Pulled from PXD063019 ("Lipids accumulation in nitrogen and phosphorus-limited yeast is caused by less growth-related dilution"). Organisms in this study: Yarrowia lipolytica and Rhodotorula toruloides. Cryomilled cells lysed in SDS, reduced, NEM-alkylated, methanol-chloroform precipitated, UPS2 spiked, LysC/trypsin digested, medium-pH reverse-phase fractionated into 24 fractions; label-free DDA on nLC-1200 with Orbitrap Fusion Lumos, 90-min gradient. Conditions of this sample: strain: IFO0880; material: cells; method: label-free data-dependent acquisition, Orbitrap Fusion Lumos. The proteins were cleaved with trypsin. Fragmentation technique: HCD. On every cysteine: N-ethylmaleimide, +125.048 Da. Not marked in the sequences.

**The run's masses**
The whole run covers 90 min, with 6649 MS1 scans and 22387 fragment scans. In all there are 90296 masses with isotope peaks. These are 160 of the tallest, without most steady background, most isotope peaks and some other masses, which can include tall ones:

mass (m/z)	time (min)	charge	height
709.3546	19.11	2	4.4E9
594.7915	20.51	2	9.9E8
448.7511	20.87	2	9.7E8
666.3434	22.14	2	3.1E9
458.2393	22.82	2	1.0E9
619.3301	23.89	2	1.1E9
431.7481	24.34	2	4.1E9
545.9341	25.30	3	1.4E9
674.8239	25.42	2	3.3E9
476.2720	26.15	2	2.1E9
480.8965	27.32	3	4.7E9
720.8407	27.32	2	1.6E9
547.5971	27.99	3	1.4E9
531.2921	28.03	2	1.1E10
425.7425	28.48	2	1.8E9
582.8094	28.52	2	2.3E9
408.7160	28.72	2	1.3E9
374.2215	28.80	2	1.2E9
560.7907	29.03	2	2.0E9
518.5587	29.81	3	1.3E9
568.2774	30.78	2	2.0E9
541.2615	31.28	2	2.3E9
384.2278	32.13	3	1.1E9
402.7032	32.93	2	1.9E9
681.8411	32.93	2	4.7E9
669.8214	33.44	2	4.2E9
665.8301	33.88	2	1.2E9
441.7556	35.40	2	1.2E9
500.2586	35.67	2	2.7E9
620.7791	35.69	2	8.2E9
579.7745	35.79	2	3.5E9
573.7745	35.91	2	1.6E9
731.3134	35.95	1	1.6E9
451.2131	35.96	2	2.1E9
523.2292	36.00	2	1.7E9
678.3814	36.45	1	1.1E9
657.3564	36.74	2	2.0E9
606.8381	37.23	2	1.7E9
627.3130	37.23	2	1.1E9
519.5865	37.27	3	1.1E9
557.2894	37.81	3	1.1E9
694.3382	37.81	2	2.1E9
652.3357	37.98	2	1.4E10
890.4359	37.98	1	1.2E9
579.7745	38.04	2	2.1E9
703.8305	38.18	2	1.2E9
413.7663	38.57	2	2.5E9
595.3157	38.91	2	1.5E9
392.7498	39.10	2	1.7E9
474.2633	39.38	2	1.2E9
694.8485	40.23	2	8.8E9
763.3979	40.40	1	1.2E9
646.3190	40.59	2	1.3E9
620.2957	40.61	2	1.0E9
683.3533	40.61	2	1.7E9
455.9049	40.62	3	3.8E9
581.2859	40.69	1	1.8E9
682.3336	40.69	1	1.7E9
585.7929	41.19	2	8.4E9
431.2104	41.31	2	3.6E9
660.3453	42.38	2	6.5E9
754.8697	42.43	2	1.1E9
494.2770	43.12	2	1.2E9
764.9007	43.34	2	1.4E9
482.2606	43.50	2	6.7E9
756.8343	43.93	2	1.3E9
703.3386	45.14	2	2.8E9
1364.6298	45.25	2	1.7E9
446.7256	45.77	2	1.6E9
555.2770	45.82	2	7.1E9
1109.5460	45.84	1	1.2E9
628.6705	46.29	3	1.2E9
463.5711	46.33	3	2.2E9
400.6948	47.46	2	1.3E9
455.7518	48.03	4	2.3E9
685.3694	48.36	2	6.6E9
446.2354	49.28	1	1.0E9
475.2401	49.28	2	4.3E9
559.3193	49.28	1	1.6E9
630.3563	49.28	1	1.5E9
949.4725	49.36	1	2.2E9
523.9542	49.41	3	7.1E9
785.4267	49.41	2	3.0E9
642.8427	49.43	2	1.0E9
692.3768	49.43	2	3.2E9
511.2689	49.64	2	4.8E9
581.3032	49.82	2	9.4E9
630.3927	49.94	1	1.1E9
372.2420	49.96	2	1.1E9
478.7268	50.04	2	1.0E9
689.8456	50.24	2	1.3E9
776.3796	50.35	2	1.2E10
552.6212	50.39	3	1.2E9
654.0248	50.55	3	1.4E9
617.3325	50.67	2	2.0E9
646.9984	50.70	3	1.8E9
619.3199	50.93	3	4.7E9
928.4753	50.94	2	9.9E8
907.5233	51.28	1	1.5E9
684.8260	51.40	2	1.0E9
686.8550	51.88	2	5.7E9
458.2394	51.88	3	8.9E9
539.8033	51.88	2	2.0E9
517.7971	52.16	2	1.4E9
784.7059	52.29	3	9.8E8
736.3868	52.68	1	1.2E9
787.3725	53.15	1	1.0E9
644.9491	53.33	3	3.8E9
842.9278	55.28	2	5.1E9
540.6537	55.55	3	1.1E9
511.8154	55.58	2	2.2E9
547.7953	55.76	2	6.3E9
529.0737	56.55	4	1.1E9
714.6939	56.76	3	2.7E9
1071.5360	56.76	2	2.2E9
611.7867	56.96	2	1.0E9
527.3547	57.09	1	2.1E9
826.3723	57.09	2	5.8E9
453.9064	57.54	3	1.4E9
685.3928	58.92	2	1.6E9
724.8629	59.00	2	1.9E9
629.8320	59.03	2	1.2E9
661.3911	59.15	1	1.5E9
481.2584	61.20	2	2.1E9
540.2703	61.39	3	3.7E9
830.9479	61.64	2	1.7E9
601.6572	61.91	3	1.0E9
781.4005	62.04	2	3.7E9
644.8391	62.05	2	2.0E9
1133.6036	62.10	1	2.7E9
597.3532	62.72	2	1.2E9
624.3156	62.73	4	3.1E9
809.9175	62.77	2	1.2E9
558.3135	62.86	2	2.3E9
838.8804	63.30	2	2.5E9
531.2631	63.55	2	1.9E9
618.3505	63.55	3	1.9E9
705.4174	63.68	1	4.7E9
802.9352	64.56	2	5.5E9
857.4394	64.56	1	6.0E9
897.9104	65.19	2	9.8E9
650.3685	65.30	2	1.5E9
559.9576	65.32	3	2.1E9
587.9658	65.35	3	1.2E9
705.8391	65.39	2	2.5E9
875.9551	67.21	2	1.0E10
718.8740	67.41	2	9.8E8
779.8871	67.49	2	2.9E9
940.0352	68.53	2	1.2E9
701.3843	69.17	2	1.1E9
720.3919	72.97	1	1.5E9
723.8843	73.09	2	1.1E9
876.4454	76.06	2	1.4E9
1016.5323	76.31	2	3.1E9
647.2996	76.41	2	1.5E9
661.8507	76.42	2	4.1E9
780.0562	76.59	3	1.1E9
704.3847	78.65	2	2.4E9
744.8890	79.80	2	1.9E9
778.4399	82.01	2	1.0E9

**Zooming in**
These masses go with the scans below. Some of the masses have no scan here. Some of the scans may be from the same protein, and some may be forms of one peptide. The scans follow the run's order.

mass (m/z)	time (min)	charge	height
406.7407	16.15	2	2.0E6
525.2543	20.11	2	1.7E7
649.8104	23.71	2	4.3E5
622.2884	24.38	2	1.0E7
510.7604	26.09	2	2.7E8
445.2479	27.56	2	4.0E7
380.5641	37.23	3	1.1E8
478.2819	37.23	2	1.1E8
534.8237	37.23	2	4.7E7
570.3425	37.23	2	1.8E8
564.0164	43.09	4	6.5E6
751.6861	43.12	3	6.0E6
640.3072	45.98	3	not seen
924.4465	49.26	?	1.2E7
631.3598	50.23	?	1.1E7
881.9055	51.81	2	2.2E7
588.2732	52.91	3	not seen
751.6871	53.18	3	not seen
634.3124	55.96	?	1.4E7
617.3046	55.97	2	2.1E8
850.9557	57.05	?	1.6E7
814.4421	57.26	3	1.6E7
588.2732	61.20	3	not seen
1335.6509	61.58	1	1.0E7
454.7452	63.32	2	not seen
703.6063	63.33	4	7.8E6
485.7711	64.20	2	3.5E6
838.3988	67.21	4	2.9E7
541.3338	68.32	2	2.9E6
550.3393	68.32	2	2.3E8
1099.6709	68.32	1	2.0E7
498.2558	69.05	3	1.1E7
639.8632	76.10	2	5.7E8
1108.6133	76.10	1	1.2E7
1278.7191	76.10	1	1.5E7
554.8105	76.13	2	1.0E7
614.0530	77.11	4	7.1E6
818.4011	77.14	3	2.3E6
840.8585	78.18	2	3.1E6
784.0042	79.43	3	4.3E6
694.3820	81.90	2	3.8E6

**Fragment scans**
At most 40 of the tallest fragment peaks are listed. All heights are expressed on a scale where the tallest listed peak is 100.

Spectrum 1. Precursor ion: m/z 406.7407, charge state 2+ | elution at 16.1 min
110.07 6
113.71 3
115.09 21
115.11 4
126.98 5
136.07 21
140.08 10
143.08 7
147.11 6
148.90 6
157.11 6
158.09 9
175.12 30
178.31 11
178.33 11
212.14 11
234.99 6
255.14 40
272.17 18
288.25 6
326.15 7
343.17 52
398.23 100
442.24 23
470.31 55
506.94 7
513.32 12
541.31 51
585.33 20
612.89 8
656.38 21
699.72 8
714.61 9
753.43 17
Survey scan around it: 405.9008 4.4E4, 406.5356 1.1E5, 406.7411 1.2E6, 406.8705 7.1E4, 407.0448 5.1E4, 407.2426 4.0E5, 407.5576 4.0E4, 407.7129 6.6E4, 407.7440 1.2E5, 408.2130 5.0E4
Call: RADVVPR
Match confidence: 0.99
What each peak is: y1-18 157.11, y1-17 158.09, y1 175.12, y2-17 255.14, y2 272.17, b3-17 326.15, b3 343.17, parent-17^2 398.23, b4 442.24, y4 470.31, a5 513.32, b5 541.31, y5 585.33, y6 656.38

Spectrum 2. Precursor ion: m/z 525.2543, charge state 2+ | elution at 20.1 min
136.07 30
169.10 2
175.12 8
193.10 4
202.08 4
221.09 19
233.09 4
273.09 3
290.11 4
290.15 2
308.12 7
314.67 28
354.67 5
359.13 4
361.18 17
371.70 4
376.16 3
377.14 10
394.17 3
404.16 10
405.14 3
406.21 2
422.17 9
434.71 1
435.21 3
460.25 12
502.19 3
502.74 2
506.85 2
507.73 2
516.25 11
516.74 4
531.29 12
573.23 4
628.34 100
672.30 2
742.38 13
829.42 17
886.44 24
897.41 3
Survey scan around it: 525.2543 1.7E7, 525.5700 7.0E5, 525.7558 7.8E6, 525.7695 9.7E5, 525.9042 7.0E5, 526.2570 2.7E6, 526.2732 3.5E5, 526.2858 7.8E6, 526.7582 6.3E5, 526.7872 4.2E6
Call: YGSNPAVADR
Match confidence: 0.99
What each peak is: Imm-Y 136.07, int. PA 169.10, y1 175.12, a2 193.10, int. SN 202.08, b2 221.09, b3-18 290.11, y2 290.15, b3 308.12, y6^2 314.67, y3 361.18, y7^2 371.70, a4 394.17, b4-18 404.16, b4-17 405.14, y8-18^2 406.21, b4 422.17, y9-18^2 434.71, y9-17^2 435.21, y4 460.25, b5-17 502.19, parent-18^2 516.25, parent-17^2 516.74, y5 531.29, b6-17 573.23, y6 628.34, b7-17 672.30, y7 742.38, y8 829.42, y9 886.44

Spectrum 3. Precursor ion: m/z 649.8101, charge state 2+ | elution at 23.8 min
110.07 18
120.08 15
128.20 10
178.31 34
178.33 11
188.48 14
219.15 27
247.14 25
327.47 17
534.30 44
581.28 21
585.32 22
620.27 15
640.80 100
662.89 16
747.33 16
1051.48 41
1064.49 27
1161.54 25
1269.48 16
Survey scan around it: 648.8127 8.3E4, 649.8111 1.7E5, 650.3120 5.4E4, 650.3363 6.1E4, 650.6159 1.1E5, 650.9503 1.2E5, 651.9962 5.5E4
Call: unassigned

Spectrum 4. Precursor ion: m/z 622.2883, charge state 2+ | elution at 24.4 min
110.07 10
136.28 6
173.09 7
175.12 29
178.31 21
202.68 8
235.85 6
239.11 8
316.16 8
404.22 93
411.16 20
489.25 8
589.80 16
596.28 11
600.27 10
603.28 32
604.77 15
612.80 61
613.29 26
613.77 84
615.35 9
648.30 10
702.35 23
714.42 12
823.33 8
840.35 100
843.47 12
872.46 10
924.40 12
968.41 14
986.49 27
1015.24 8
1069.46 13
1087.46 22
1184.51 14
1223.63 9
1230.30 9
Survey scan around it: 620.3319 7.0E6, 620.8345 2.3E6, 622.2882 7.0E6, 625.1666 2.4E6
Call: RYFEEDAGTR
Match confidence: 0.99
What each peak is: y1 175.12, y3-17 316.16, y4 404.22, b4 596.28, parent-18^2 613.29, parent-17^2 613.77, y6 648.30, b6-17 823.33, b6 840.35, y8 924.40, b8 968.41, b9 1069.46, y9 1087.46

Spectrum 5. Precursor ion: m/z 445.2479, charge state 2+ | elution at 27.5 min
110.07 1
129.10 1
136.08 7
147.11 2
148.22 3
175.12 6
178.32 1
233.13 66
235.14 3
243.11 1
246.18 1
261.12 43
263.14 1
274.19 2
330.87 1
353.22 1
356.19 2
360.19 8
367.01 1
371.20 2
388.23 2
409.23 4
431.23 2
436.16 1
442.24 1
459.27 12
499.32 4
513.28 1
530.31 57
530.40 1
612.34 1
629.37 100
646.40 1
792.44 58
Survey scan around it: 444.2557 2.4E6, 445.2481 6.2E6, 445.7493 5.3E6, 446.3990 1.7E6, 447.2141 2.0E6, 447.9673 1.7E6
Call: PYVAANVR
Match confidence: 0.99
What each peak is: Imm-Y 136.08, y1 175.12, a2 233.13, int. YV-28 235.14, b2 261.12, int. YV 263.14, y2 274.19, int. VAAN 356.19, b3 360.19, y3-17 371.20, y3 388.23, b4 431.23, y4-17 442.24, y4 459.27, y5-17 513.28, y5 530.31, y6-17 612.34, y6 629.37, y7 792.44

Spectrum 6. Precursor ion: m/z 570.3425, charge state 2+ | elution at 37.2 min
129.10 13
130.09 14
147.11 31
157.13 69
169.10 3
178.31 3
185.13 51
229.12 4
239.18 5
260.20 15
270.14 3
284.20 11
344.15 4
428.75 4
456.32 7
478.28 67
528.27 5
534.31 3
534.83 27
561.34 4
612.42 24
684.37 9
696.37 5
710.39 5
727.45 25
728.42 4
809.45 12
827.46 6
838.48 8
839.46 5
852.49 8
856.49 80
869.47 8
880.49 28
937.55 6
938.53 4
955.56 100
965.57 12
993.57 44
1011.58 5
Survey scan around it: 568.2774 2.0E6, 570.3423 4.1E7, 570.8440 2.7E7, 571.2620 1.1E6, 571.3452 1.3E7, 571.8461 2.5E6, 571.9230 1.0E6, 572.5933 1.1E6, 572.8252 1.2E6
Call: ALVEDRPVLK
Match confidence: 0.99
What each peak is: y1-18 129.10, y1-17 130.09, y1 147.11, a2 157.13, b2 185.13, int. VE 229.12, y2 260.20, b3 284.20, int. VED 344.15, y7^2 428.75, y4 456.32, y8^2 478.28, b5 528.27, y9^2 534.83, parent-18^2 561.34, y5 612.42, b6 684.37, y6 727.45, y7-18 838.48, y7-17 839.46, a8 852.49, y7 856.49, b8 880.49, y8-18 937.55, y8-17 938.53, y8 955.56, a9 965.57, b9 993.57

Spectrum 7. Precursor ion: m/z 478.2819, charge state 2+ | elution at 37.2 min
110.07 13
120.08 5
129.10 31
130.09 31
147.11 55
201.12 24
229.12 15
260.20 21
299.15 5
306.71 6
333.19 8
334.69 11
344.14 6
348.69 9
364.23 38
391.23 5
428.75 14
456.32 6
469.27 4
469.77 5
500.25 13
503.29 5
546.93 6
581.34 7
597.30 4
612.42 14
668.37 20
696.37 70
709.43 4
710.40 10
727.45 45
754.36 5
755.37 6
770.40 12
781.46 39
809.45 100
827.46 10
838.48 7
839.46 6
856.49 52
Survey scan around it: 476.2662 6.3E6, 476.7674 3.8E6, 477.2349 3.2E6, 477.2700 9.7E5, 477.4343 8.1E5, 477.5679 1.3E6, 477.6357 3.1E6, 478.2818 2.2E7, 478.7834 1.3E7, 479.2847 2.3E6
Against scan 6, the neutral mass is about 184.12 Da lighter. The two peak together, so the shorter may have broken off the longer in the ion source. Shared peaks include scan 6's y1, y2, y4, y5, y6, y7 and y7^2. Shifted by that mass: that scan's b5 to 344.14 (b3 here), b6 to 500.25 (b4 here), b8 to 696.37 (b6 here), b9 to 809.45 (b7 here).
Call: VEDRPVLK
Match confidence: 0.99
What each peak is: y1-18 129.10, y1-17 130.09, y1 147.11, a2 201.12, b2 229.12, y2 260.20, b5^2 299.15, y5^2 306.71, b3 344.14, b6^2 348.69, y6^2 364.23, y7^2 428.75, y4 456.32, parent-18^2 469.27, parent-17^2 469.77, b4 500.25, b5 597.30, y5 612.42, a6 668.37, b6 696.37, y6-18 709.43, y6 727.45, a7 781.46, b7 809.45, y7-18 838.48, y7-17 839.46, y7 856.49

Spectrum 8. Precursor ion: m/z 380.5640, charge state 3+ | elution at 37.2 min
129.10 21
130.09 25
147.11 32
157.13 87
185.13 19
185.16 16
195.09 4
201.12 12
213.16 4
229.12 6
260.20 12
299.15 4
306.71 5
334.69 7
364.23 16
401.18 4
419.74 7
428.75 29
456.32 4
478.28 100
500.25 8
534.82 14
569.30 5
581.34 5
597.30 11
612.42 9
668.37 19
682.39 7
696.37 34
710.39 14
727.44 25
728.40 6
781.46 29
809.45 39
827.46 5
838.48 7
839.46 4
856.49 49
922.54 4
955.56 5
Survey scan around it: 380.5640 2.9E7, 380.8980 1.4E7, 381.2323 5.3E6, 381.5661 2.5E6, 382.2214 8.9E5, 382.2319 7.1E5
Same neutral mass as scan 6, at another charge and at about the same time. Shared peaks include scan 6's y4, y5, y6, y7, y7^2, y8, y8^2 and y9^2.
Call: ALVEDRPVLK
Match confidence: 0.99
What each peak is: y1-18 129.10, y1-17 130.09, y1 147.11, a2 157.13, b2 185.13, int. LV-28 185.16, int. VE-28 201.12, int. LV 213.16, int. VE 229.12, y2 260.20, y5^2 306.71, y6^2 364.23, int. EDR 401.18, y7-18^2 419.74, y7^2 428.75, y4 456.32, y8^2 478.28, int. VEDR 500.25, y9^2 534.82, y5 612.42, y6 727.44, y7-18 838.48, y7-17 839.46, y7 856.49, y8 955.56

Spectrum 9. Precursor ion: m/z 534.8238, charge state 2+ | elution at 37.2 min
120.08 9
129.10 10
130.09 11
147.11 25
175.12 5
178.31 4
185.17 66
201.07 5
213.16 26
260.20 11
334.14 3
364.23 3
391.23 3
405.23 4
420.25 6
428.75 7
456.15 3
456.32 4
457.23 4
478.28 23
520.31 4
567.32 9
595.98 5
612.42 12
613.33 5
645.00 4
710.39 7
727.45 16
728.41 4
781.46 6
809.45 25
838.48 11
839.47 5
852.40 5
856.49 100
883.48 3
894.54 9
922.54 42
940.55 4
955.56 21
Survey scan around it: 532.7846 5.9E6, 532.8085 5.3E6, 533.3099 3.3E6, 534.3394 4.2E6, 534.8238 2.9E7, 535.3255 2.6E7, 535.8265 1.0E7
Against scan 8, this peptide measures about 71.04 Da lighter. The two peak together, so the shorter may have broken off the longer in the ion source. The peaks in common include that scan's y4, y5, y6, y6^2, y7, y7^2, y8 and y8^2.
Call: LVEDRPVLK
Match confidence: 0.99
What each peak is: y1-18 129.10, y1-17 130.09, y1 147.11, a2 185.17, b2 213.16, y2 260.20, y6^2 364.23, b7^2 405.23, y7^2 428.75, y4 456.32, b4 457.23, y8^2 478.28, y5 612.42, b5 613.33, b6 710.39, y6 727.45, a7 781.46, b7 809.45, y7-18 838.48, y7-17 839.47, y7 856.49, a8 894.54, b8 922.54, y8 955.56

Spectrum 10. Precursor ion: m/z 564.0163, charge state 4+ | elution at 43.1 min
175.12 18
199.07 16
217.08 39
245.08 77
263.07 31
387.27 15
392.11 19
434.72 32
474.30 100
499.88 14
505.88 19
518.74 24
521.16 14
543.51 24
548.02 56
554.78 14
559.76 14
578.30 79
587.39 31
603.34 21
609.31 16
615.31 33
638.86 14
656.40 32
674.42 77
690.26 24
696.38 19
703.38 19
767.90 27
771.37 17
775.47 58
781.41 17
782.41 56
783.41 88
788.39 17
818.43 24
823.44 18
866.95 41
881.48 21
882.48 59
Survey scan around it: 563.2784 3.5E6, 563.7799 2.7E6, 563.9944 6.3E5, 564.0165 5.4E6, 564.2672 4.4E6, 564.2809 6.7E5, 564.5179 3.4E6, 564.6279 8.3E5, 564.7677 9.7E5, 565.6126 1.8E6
Call: M[+15.9949]DEEPTEEAHGHVTSISVLR
Match confidence: 0.99
What each peak is: y1 175.12, b2-64 199.07, int. DE-28 217.08, int. DE 245.08, b2 263.07, y3 387.27, b3 392.11, y4 474.30, b4 521.16, parent-64^4 548.02, parent-17^4 559.76, y16^3 578.30, y5 587.39, y11^2 603.34, y12^2 638.86, y6 674.42, b12^2 690.26, y13^2 703.38, y14^2 767.90, y7 775.47, y15^2 818.43, y16^2 866.95

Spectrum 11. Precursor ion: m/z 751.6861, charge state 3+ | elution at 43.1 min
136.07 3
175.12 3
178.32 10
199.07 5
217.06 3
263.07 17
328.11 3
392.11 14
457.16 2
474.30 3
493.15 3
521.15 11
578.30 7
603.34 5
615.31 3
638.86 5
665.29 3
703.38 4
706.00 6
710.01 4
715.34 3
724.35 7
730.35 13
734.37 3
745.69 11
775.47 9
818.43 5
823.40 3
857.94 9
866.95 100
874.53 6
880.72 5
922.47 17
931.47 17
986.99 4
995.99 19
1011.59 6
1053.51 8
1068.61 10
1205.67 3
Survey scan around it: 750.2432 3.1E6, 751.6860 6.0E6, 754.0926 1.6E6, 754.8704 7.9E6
The same neutral mass as scan 10, at another charge and at about the same time. Recurring here: scan 10's y1, y4, y7, y11^2, y12^2, y13^2, y15^2 and y16^2.
Call: M[+15.9949]DEEPTEEAHGHVTSISVLR
Match confidence: 0.99
What each peak is: y1 175.12, b2-64 199.07, b2 263.07, b3-64 328.11, b3 392.11, b4-64 457.16, y4 474.30, b4 521.15, y11^2 603.34, y12^2 638.86, int. PTEEAH 665.29, y13^2 703.38, parent-64^3 730.35, parent-18^3 745.69, y7 775.47, y15^2 818.43, y16-18^2 857.94, y16^2 866.95, y8 874.53, y17-18^2 922.47, y17^2 931.47, y18-18^2 986.99, y18^2 995.99, y9 1011.59, y19^2 1053.51, y10 1068.61, y11 1205.67

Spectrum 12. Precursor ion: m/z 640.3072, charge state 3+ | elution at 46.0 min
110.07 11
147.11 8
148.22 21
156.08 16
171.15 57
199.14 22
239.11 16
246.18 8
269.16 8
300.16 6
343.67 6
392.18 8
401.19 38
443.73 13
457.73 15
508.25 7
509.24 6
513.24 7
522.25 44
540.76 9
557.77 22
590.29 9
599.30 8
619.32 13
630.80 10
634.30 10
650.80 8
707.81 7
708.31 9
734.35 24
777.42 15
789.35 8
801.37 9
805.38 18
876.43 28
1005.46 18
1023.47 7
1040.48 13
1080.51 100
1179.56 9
Call: RFTGHSDLEAADAMELR
Match confidence: 0.99
What each peak is: Imm-H 110.07, b5^2 300.16, b6^2 343.67, b7-18^2 392.18, b7^2 401.19, b8^2 457.73, b9-18^2 513.24, b9^2 522.25, b10^2 557.77, b5 599.30, y5 619.32, parent-18^3 634.30, b12^2 650.80, y6 734.35, b7 801.37, y7 805.38, y8 876.43, y9 1005.46

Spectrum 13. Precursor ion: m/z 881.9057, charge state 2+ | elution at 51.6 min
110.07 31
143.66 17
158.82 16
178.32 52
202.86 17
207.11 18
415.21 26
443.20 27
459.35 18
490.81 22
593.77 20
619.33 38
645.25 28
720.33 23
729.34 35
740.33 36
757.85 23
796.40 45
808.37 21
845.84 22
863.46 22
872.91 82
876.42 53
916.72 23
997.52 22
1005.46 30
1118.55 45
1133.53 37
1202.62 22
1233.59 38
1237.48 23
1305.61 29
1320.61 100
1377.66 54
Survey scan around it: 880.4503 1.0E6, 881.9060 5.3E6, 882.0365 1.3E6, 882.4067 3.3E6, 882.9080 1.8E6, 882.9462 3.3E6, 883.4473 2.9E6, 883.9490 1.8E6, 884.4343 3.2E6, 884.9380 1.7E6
Compared with scan 12, the neutral mass is about 156.10 Da lighter. Shared peaks include that scan's y5, y8 and y9. Moved by the same mass: that scan's b5 to 443.20 (b4 here).
Call: FTGHSDLEAADAMELR
Match confidence: 0.99
What each peak is: Imm-H 110.07, a4 415.21, b4 443.20, y5 619.33, y13-18^2 720.33, y13^2 729.34, b7-18 740.33, y14^2 757.85, y15^2 808.37, parent-18^2 872.91, y8 876.42, y9 1005.46, y10 1118.55, y11 1233.59, y12 1320.61

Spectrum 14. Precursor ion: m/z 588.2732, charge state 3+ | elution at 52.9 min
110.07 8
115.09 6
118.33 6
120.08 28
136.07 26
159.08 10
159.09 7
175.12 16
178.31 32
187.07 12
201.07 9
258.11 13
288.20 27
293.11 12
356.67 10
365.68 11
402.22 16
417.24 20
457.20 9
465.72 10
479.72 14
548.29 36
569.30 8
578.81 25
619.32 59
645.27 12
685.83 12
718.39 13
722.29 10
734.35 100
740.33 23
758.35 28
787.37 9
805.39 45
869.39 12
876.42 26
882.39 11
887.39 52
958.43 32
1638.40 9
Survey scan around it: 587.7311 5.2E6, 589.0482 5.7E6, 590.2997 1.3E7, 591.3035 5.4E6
Compared with scan 12, the neutral mass is about 156.10 Da lighter. Shared peaks include scan 12's y5, y6, y7 and y8. Moved by the same mass, divided by the ion's charge: scan 12's b7 to 645.27 (b6 here), b10^2 to 479.72 (b9^2 here).
Call: FTGHSDLEAADAMELR
Match confidence: 0.99
What each peak is: Imm-H 110.07, Imm-F 120.08, int. TG 159.08, y1 175.12, int. AD 187.07, int. AAD 258.11, y2 288.20, y3 417.24, b9^2 479.72, y4 548.29, y5 619.32, b6 645.27, y6 734.35, b7-18 740.33, b7 758.35, y7-18 787.37, y7 805.39, b8-18 869.39, y8 876.42, b8 887.39, b9 958.43

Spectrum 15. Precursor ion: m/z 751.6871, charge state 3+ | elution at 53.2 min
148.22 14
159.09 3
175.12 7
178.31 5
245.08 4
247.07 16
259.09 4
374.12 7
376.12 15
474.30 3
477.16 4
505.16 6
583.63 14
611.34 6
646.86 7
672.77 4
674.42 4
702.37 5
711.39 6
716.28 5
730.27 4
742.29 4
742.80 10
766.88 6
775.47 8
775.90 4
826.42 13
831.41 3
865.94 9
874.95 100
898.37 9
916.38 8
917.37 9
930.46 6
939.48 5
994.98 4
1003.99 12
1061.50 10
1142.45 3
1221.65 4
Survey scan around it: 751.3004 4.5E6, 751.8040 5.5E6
Call: MDEEPTEEAHGH[+15.9949]VTSISVLR
Match confidence: 0.40
Not ruled out: MDEEPTEEAH[+15.9949]GHVTSISVLR - 0.35; anything else - 0.25
Too few site-determining ions to place the modification firmly.
What each peak is (best match): y1 175.12, int. DE 245.08, b2 247.07, int. EE 259.09, int. DEE 374.12, b3 376.12, y4 474.30, a4 477.16, b4 505.16, y11^2 611.34, y12^2 646.86, y6 674.42, y13-18^2 702.37, y13^2 711.39, y14-18^2 766.88, y7 775.47, y14^2 775.90, y15^2 826.42, y16-18^2 865.94, y16^2 874.95, y17-18^2 930.46, y17^2 939.48, y18-18^2 994.98, y18^2 1003.99, y19^2 1061.50, y11 1221.65

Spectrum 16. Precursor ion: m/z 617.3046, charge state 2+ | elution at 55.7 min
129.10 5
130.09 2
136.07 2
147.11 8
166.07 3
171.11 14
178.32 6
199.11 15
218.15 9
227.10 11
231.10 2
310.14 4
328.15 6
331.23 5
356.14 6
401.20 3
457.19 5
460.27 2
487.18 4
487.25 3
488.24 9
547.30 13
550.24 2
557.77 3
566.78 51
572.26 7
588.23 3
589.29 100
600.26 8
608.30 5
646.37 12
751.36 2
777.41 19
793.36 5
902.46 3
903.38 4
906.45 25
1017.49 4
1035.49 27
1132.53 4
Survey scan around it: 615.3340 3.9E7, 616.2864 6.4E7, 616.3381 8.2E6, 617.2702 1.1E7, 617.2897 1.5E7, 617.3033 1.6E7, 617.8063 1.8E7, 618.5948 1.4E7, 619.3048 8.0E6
Call: TPEEMVSELAK
Match confidence: 0.99
What each peak is: y1-18 129.10, y1-17 130.09, y1 147.11, a2 171.11, b2 199.11, y2 218.15, int. PE 227.10, b3-18 310.14, b3 328.15, y3 331.23, int. PEE 356.14, int. SELA 401.20, b4 457.19, int. PEEM 487.18, y5 547.30, y10-18^2 557.77, y10^2 566.78, b5 588.23, parent-18^2 608.30, y6 646.37, y7 777.41, b8 903.38, y8 906.45, y9-18 1017.49, y9 1035.49

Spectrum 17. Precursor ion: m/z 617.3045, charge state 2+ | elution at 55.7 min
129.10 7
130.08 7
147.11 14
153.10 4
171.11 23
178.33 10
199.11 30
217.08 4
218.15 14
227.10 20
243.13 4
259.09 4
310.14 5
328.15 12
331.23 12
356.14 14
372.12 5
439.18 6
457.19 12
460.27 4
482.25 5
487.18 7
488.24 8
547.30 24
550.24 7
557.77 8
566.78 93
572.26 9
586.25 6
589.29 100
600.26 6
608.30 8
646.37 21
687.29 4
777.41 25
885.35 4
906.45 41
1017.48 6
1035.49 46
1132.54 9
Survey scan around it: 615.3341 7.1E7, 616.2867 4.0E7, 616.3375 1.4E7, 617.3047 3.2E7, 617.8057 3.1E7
The same precursor as scan 16 and at about the same time. The peaks in common include that scan's y2, y3, y5, y6, y7, y8, y9 and y10^2.
Call: TPEEMVSELAK
Match confidence: 0.99
What each peak is: y1-18 129.10, y1-17 130.08, y1 147.11, a2 171.11, b2 199.11, int. SE 217.08, y2 218.15, int. PE 227.10, int. EE 259.09, b3-18 310.14, b3 328.15, y3 331.23, int. PEE 356.14, b4-18 439.18, b4 457.19, y4 460.27, int. PEEM 487.18, y5 547.30, y10-18^2 557.77, y10^2 566.78, int. PEEMV 586.25, parent-18^2 608.30, y6 646.37, y7 777.41, b8-18 885.35, y8 906.45, y9-18 1017.48, y9 1035.49, y10 1132.54

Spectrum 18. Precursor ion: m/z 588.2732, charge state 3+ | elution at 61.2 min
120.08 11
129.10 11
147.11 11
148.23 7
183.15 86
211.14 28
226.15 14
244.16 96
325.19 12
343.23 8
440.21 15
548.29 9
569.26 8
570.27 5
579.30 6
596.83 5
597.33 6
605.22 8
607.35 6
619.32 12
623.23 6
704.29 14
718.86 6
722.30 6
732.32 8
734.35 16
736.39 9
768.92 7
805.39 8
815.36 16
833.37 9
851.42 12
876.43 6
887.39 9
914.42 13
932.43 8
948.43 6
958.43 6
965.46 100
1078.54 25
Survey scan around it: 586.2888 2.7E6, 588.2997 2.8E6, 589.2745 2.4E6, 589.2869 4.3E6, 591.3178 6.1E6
Same precursor as scan 14, but 8 min later. Recurring here: that scan's b8, b9, y4, y5, y6, y7 and y8.
Call: FTGHSDLEAADAMELR
Match confidence: 0.90
What each peak is: Imm-F 120.08, y4 548.29, y5 619.32, y6 734.35, y7 805.39, y8 876.43, b8 887.39, b9 958.43

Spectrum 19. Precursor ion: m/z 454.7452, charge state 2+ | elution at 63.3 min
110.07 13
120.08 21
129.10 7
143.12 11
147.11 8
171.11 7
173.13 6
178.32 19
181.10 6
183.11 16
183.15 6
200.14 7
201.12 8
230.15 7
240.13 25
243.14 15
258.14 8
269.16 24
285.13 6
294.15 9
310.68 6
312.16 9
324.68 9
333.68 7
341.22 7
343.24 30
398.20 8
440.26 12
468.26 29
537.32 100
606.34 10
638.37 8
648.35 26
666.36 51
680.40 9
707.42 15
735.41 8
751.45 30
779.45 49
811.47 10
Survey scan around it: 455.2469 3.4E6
Call: none found

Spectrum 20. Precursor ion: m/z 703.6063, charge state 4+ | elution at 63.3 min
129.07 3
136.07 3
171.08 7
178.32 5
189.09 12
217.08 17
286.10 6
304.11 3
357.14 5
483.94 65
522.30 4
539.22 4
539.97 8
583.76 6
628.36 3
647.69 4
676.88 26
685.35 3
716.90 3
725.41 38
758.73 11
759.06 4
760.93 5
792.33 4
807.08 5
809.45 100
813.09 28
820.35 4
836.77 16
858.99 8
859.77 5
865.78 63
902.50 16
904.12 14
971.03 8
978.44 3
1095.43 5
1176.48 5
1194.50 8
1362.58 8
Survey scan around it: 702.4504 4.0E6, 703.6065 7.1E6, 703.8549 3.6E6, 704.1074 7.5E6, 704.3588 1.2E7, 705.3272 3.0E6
Call: TDSAYDAFHSVPAPPTTGLGSTRPPLR
Match confidence: 0.99
What each peak is: Imm-Y 136.07, a2 189.09, b2 217.08, b3-18 286.10, b3 304.11, b4-18 357.14, y14^3 483.94, b10-18^2 539.22, y16^3 539.97, y12^2 628.36, y19^3 647.69, y13^2 676.88, y14-17^2 716.90, y14^2 725.41, y22^3 758.73, y15^2 760.93, y16^2 809.45, y23^3 813.09, y24^3 836.77, y17^2 858.99, y25^3 865.78, y18^2 902.50, y26^3 904.12, y19^2 971.03, b10 1095.43, b11 1194.50, b13 1362.58

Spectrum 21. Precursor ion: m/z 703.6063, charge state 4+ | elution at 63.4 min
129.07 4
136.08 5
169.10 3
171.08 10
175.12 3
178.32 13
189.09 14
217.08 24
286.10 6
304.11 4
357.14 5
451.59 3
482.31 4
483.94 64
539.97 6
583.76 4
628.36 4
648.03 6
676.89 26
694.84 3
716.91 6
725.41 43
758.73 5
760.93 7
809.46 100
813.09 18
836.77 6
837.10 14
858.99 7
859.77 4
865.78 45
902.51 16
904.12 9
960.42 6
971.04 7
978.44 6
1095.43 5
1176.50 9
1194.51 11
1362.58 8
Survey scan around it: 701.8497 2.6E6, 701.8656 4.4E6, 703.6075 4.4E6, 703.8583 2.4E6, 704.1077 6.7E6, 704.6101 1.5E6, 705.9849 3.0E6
The same precursor as scan 20 and at about the same time. The peaks in common include scan 20's y17^2, y18^2, y19^2, y22^3, y23^3, y24^3, y25^3 and y26^3.
Call: TDSAYDAFHSVPAPPTTGLGSTRPPLR
Match confidence: 0.99
What each peak is: Imm-Y 136.08, int. PA 169.10, y1 175.12, a2 189.09, b2 217.08, b3-18 286.10, b3 304.11, b4-18 357.14, y13^3 451.59, y4 482.31, y14^3 483.94, y16^3 539.97, y12^2 628.36, y13^2 676.89, y14^2 725.41, y22^3 758.73, y15^2 760.93, y16^2 809.46, y23^3 813.09, y24^3 836.77, y24^3 13C 837.10, y17^2 858.99, y25^3 865.78, y18^2 902.51, y26^3 904.12, y19^2 971.04, b10 1095.43, b11-18 1176.50, b11 1194.51, b13 1362.58

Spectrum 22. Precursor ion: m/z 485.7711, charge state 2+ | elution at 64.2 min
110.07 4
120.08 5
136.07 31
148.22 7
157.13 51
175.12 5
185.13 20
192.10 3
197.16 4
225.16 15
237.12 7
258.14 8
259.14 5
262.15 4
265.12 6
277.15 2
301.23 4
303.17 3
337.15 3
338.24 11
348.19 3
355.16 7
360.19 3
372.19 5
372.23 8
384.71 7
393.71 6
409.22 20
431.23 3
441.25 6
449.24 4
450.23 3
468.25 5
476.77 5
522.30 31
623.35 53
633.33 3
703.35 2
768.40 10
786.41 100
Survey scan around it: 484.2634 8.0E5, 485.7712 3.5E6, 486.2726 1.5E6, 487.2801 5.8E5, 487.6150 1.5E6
Call: ALYTLFSR
Match confidence: 0.99
What each peak is: Imm-F 120.08, Imm-Y 136.07, a2 157.13, y1 175.12, b2 185.13, int. YT-28 237.12, y2 262.15, int. YT 265.12, int. LY 277.15, b3 348.19, y6-18^2 384.71, y6^2 393.71, y3 409.22, b4-18 431.23, y7-18^2 441.25, b4 449.24, parent-18^2 476.77, y4 522.30, y5 623.35, y6-18 768.40, y6 786.41

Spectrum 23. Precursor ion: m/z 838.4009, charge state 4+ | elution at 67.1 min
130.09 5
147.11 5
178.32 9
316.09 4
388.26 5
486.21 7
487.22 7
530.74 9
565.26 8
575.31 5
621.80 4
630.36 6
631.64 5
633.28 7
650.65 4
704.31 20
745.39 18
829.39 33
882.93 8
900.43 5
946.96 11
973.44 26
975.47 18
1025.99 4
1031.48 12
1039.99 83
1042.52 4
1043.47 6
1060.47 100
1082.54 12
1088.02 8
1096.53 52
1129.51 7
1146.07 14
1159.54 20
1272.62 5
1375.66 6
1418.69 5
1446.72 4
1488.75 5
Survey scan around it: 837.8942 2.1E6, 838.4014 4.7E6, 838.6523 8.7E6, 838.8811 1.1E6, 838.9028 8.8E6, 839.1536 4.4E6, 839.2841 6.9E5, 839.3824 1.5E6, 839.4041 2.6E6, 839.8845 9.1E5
Call: NYAHFAPVNDLALHSNQGELVSCDQNGAIK
Match confidence: 0.99
What each peak is: y1-17 130.09, y1 147.11, int. SC 316.09, y4 388.26, b4 486.21, y8^2 487.22, y9^2 530.74, b10^2 565.26, b11^2 621.80, y6 630.36, b17^3 631.64, b5 633.28, b18^3 650.65, b6 704.31, y7 745.39, b16^2 882.93, b8 900.43, b17^2 946.96, y8 973.44, b18^2 975.47, b19-17^2 1031.48, b19^2 1039.99, y9 1060.47, b20-17^2 1088.02, b20^2 1096.53, b10 1129.51, b21^2 1146.07, y10 1159.54, y11 1272.62

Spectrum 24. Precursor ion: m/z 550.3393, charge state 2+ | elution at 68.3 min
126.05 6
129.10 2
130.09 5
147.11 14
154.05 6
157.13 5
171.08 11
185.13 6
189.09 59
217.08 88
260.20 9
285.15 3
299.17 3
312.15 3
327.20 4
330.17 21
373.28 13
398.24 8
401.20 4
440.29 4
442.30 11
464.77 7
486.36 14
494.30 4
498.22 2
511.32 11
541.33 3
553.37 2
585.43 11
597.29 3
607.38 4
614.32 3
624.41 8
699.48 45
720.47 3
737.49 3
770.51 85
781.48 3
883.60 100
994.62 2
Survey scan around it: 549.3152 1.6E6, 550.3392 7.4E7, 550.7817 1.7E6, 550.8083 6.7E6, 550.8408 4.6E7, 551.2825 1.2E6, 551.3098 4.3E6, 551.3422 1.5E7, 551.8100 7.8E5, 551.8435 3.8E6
Call: SELANVILIK
Match confidence: 0.99
What each peak is: y1-18 129.10, y1-17 130.09, y1 147.11, int. LA-28 157.13, int. LA 185.13, a2 189.09, b2 217.08, y2 260.20, int. LAN 299.17, b3-18 312.15, int. NVI 327.20, b3 330.17, y3 373.28, int. LANV 398.24, b4 401.20, int. NVIL 440.29, y8^2 442.30, y4 486.36, b5-17 498.22, parent-18^2 541.33, y5 585.43, b6-17 597.29, b6 614.32, y6 699.48, y7 770.51, y8 883.60

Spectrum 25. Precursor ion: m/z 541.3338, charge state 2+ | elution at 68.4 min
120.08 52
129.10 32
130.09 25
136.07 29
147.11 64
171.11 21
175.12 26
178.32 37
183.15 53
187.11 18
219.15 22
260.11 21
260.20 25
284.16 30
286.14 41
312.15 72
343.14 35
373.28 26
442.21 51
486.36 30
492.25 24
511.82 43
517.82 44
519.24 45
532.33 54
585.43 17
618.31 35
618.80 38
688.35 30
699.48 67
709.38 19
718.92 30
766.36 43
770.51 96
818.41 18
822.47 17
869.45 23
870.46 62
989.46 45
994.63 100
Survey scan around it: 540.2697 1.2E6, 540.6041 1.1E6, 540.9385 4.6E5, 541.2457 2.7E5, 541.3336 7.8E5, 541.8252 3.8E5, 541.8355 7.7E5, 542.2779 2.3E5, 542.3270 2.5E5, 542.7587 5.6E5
Against scan 24, this peptide measures about 18.01 Da lighter. Shared peaks include that scan's y1, y2, y3, y4, y5, y6 and y7. Shifted by that mass: scan 24's b3 to 312.15.
Call: S[-18.0106]ELANVILIK
Match confidence: 0.55
Not ruled out: SE[-18.0106]LANVILIK - 0.35
Too few site-determining ions to place the modification firmly.
What each peak is (best match): y1-18 129.10, y1-17 130.09, y1 147.11, y2 260.20, a3 284.16, b3 312.15, y3 373.28, y4 486.36, parent-18^2 532.33, y5 585.43, y6 699.48, b7 709.38, y7 770.51, b8 822.47, y9-18 994.63

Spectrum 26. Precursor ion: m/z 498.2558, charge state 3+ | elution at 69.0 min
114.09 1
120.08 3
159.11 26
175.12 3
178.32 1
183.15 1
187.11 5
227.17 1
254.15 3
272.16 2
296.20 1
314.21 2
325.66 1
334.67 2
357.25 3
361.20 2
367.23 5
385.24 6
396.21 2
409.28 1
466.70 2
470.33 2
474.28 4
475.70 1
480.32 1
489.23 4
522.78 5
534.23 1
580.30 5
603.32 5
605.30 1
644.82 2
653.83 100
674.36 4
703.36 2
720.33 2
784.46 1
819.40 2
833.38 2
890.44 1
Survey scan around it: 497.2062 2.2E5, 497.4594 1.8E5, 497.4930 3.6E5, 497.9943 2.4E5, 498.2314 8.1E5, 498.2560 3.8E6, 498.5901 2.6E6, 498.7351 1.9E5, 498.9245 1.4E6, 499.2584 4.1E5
Call: SVFDRDVAEIWR
Match confidence: 0.99
What each peak is: Imm-F 120.08, a2 159.11, y1 175.12, b2 187.11, y2 361.20, y3 474.28, y8^2 522.78, int. FDRD 534.23, y9^2 580.30, y4 603.32, b5 605.30, y10-18^2 644.82, y10^2 653.83, y5 674.36, y11^2 703.36, b6 720.33, b7 819.40, b8 890.44

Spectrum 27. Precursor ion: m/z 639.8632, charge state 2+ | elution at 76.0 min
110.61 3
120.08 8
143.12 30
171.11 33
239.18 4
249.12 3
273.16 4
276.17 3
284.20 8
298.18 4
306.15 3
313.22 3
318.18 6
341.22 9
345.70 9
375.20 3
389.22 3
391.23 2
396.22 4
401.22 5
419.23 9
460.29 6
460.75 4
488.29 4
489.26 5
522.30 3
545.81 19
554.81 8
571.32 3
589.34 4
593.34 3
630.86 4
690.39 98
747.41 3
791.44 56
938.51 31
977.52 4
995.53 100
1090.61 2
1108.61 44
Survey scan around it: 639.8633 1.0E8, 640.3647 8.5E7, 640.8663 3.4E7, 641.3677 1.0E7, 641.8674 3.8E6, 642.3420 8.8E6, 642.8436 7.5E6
Call: AVLGFTPAFVTR
Match confidence: 0.99
What each peak is: Imm-F 120.08, a2 143.12, b2 171.11, int. FT 249.12, y2 276.17, b3 284.20, int. GFT 306.15, a4 313.22, int. LGF 318.18, b4 341.22, y6^2 345.70, y7^2 396.22, int. LGFT 419.23, a5 460.29, y8-18^2 460.75, b5 488.29, y9-18^2 489.26, y4 522.30, y10-18^2 545.81, y10^2 554.81, b6-18 571.32, b6 589.34, y5 593.34, parent-18^2 630.86, y6 690.39, y7 791.44, y8 938.51, y9-18 977.52, y9 995.53, y10-18 1090.61, y10 1108.61

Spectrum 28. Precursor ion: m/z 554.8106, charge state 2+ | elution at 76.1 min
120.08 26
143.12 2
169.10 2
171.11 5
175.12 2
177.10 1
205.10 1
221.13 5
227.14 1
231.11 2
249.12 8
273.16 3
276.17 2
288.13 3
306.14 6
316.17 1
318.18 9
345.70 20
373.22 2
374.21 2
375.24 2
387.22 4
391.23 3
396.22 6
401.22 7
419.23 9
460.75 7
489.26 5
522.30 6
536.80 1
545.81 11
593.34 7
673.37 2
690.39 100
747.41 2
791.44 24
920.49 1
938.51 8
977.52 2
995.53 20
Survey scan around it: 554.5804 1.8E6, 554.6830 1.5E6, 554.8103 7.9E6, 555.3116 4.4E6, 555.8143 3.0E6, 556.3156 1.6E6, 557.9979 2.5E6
Against scan 27, this peptide measures about 170.11 Da lighter. The two peak together, so the shorter may have broken off the longer in the ion source. The peaks in common include scan 27's y4, y5, y6, y6^2, y7, y7^2, y8 and y9. Moved by the same mass: scan 27's b4 to 171.11 (b2 here), b5 to 318.18 (b3 here), b6 to 419.23 (b4 here).
Call: LGFTPAFVTR
Match confidence: 0.99
What each peak is: Imm-F 120.08, a2 143.12, int. PA 169.10, b2 171.11, y1 175.12, int. GF-28 177.10, int. GF 205.10, int. FT-28 221.13, int. FT-18 231.11, int. FT 249.12, y2 276.17, int. GFT-18 288.13, int. GFT 306.14, int. PAF 316.17, b3 318.18, y6^2 345.70, y3 375.24, y7-18^2 387.22, a4 391.23, y7^2 396.22, b4-18 401.22, b4 419.23, y8-18^2 460.75, y9-18^2 489.26, y4 522.30, parent-18^2 545.81, y5 593.34, y6-17 673.37, y6 690.39, y7 791.44, y8-18 920.49, y8 938.51, y9-18 977.52, y9 995.53

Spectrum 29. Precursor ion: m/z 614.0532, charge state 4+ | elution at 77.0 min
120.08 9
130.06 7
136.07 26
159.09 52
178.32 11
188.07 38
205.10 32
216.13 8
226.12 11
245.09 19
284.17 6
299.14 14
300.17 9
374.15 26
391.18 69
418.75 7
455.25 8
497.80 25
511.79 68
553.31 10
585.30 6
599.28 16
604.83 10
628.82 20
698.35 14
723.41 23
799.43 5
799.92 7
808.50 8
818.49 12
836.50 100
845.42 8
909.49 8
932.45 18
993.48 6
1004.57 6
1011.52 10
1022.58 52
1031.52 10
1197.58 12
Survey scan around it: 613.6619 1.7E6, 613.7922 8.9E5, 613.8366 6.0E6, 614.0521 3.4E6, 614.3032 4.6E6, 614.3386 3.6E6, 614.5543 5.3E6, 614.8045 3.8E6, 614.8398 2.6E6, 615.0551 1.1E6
Call: YYLYHGLTWPQVSFVAEDHK
Match confidence: 0.90
What each peak is: Imm-F 120.08, Imm-Y 136.07, Imm-W 159.09, y2 284.17, a2 299.14, y5 599.28, y11^2 628.82, y6 698.35, y7 845.42, y8 932.45, b8-18 993.48, y9 1031.52, b9 1197.58

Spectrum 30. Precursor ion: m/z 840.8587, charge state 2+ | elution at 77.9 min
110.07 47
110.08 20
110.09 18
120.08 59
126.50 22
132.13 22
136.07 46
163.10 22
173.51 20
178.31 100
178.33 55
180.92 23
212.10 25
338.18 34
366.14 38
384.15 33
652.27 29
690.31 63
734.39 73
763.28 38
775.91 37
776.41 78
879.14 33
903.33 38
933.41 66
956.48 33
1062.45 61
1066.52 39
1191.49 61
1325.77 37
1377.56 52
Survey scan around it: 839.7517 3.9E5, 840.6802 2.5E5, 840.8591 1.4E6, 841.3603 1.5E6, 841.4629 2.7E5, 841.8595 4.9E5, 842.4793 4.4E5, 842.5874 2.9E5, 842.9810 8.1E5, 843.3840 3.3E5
Call: VGFGEEEGWWCTR
Match confidence: 0.90
What each peak is: Imm-F 120.08, y4 690.31, y6 933.41, y7 1062.45, y8 1191.49, y10 1377.56

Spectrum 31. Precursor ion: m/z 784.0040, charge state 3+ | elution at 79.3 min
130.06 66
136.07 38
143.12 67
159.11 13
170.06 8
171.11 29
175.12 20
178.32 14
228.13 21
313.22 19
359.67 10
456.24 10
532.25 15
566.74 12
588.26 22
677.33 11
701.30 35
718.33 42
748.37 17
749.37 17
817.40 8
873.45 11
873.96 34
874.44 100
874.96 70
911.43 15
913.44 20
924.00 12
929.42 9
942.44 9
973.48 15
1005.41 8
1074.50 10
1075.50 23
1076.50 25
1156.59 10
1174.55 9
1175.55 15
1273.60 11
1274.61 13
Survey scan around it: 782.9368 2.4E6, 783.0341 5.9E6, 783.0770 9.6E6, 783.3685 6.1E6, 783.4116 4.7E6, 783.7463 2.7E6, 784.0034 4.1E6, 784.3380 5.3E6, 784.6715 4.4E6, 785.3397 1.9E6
Call: unidentified

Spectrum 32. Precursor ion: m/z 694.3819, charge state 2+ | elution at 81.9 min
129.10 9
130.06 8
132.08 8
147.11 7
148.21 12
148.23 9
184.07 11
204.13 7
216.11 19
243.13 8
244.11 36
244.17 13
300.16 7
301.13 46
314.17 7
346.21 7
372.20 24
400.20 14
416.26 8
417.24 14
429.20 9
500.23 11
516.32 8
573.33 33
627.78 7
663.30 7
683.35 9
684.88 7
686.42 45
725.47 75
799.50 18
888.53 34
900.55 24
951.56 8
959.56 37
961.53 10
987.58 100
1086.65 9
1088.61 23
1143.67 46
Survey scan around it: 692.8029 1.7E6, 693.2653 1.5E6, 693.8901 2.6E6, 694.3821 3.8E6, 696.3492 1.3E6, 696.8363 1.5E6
Call: N[+0.9840]ALEAYPLVGAIR
Match confidence: 0.85
Not ruled out: anything else - 0.15
What each peak is: b3 300.16, int. ALE 314.17, y4 416.26, b4 429.20, b5 500.23, b6 663.30, y7 725.47, y8 888.53, y9 959.56, y10 1088.61

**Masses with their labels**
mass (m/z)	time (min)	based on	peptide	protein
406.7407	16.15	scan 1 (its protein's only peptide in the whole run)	RADVVPR	Anticodon-binding protein (A0A2T0AGE8) (rests on one peptide)
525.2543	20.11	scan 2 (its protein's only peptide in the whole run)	YGSNPAVADR	Armadillo-type fold (A0A2T0AA13) (rests on one peptide)
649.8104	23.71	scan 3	unknown	-
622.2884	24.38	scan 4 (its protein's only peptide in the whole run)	RYFEEDAGTR	Guanine nucleotide-binding protein-like 1 (A0A2T0AB45) (rests on one peptide)
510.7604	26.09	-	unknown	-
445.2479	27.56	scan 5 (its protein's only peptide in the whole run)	PYVAANVR	Homoserine dehydrogenase (A0A0K3CD65) (rests on one peptide)
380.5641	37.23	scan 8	ALVEDRPVLK	Uncharacterized protein (A0A0K3CQ01)
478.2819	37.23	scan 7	VEDRPVLK	Uncharacterized protein (A0A0K3CQ01)
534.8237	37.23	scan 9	LVEDRPVLK	Uncharacterized protein (A0A0K3CQ01)
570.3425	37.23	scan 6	ALVEDRPVLK	Uncharacterized protein (A0A0K3CQ01)
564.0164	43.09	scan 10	M[+15.9949]DEEPTEEAHGHVTSISVLR	RHTO0S02e12552g1_1 (A0A061AJD5)
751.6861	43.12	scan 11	M[+15.9949]DEEPTEEAHGHVTSISVLR	RHTO0S02e12552g1_1 (A0A061AJD5)
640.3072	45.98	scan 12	RFTGHSDLEAADAMELR	3-hydroxyisobutyryl-CoA hydrolase (A0A0K3CH59)
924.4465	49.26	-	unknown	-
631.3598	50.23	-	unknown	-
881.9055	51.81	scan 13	FTGHSDLEAADAMELR	3-hydroxyisobutyryl-CoA hydrolase (A0A0K3CH59)
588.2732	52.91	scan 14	FTGHSDLEAADAMELR	3-hydroxyisobutyryl-CoA hydrolase (A0A0K3CH59)
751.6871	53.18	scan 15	MDEEPTEEAHGH[+15.9949]VTSISVLR (only a guess)	RHTO0S02e12552g1_1 (A0A061AJD5), if the peptide is right
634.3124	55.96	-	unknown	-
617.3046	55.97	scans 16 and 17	TPEEMVSELAK	3-hydroxyisobutyryl-CoA hydrolase (A0A0K3CH59)
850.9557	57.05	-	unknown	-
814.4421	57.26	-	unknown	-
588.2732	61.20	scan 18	FTGHSDLEAADAMELR	3-hydroxyisobutyryl-CoA hydrolase (A0A0K3CH59)
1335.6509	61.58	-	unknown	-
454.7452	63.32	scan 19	unknown	-
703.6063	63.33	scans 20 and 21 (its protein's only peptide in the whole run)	TDSAYDAFHSVPAPPTTGLGSTRPPLR	BY PROTMAP: gi|647401139|emb|CDR47172.1| RHTO0S14e00188g1_1 [Rhodosporidium toruloides] (A0A0K3CE67) (rests on one peptide)
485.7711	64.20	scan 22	ALYTLFSR	Uncharacterized protein (A0A0K3CQ01)
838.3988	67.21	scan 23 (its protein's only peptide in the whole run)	NYAHFAPVNDLALHSNQGELVSCDQNGAIK	WD repeat protein, G protein beta subunit-like protein (A0A511KP05) (rests on one peptide)
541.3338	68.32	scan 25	S[-18.0106]ELANVILIK (site uncertain)	3-hydroxyisobutyryl-CoA hydrolase (A0A0K3CH59)
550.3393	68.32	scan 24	SELANVILIK	3-hydroxyisobutyryl-CoA hydrolase (A0A0K3CH59)
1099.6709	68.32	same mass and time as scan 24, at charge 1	SELANVILIK	3-hydroxyisobutyryl-CoA hydrolase (A0A0K3CH59)
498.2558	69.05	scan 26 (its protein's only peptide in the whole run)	SVFDRDVAEIWR	Conserved oligomeric Golgi complex subunit 4 (A0A2T0AIQ0) (rests on one peptide)
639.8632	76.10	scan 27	AVLGFTPAFVTR	Ubiquinol-cytochrome-c reductase complex subunit (QCR10)-domain containing protein (A0A2T0AC13)
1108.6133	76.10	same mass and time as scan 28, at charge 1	LGFTPAFVTR	Ubiquinol-cytochrome-c reductase complex subunit (QCR10)-domain containing protein (A0A2T0AC13)
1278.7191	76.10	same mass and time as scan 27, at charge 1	AVLGFTPAFVTR	Ubiquinol-cytochrome-c reductase complex subunit (QCR10)-domain containing protein (A0A2T0AC13)
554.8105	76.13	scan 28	LGFTPAFVTR	Ubiquinol-cytochrome-c reductase complex subunit (QCR10)-domain containing protein (A0A2T0AC13)
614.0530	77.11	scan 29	YYLYHGLTWPQVSFVAEDHK	RHTO0S02e12552g1_1 (A0A061AJD5)
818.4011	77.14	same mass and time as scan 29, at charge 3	YYLYHGLTWPQVSFVAEDHK	RHTO0S02e12552g1_1 (A0A061AJD5)
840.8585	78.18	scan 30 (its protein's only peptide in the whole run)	VGFGEEEGWWCTR	Proteophosphoglycan (A0A2T0AIY4) (rests on one peptide)
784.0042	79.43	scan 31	unknown	-
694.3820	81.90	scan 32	N[+0.9840]ALEAYPLVGAIR	3-hydroxyisobutyryl-CoA hydrolase (A0A0K3CH59)

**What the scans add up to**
- Scans 6, 7, 8, 9 and 22: 4 peptides of Uncharacterized protein (FGENESH: predicted gene_9.468, A0A0K3CQ01). These scans cover residues 59-66 and 278-287 of its 298 residues.
- Scans 10, 11 and 29: 2 peptides of RHTO0S02e12552g1_1 (RHTO0S_02e12552g, A0A061AJD5). These scans cover residues 30-49 and 60-79 of its 152 residues. Scan 15 may belong here too.
- Scans 12, 13, 14, 16, 17, 18, 24, 25 and 32: 5 peptides of 3-hydroxyisobutyryl-CoA hydrolase (FGENESH: predicted gene_7.106, A0A0K3CH59). These scans cover residues 94-103, 274-286, 297-307 and 326-342 of its 541 residues.
- Scans 27 and 28: 2 peptides of Ubiquinol-cytochrome-c reductase complex subunit (QCR10)-domain containing protein (AAT19DRAFT_13608, A0A2T0AC13). These scans cover residues 47-58 of its 110 residues.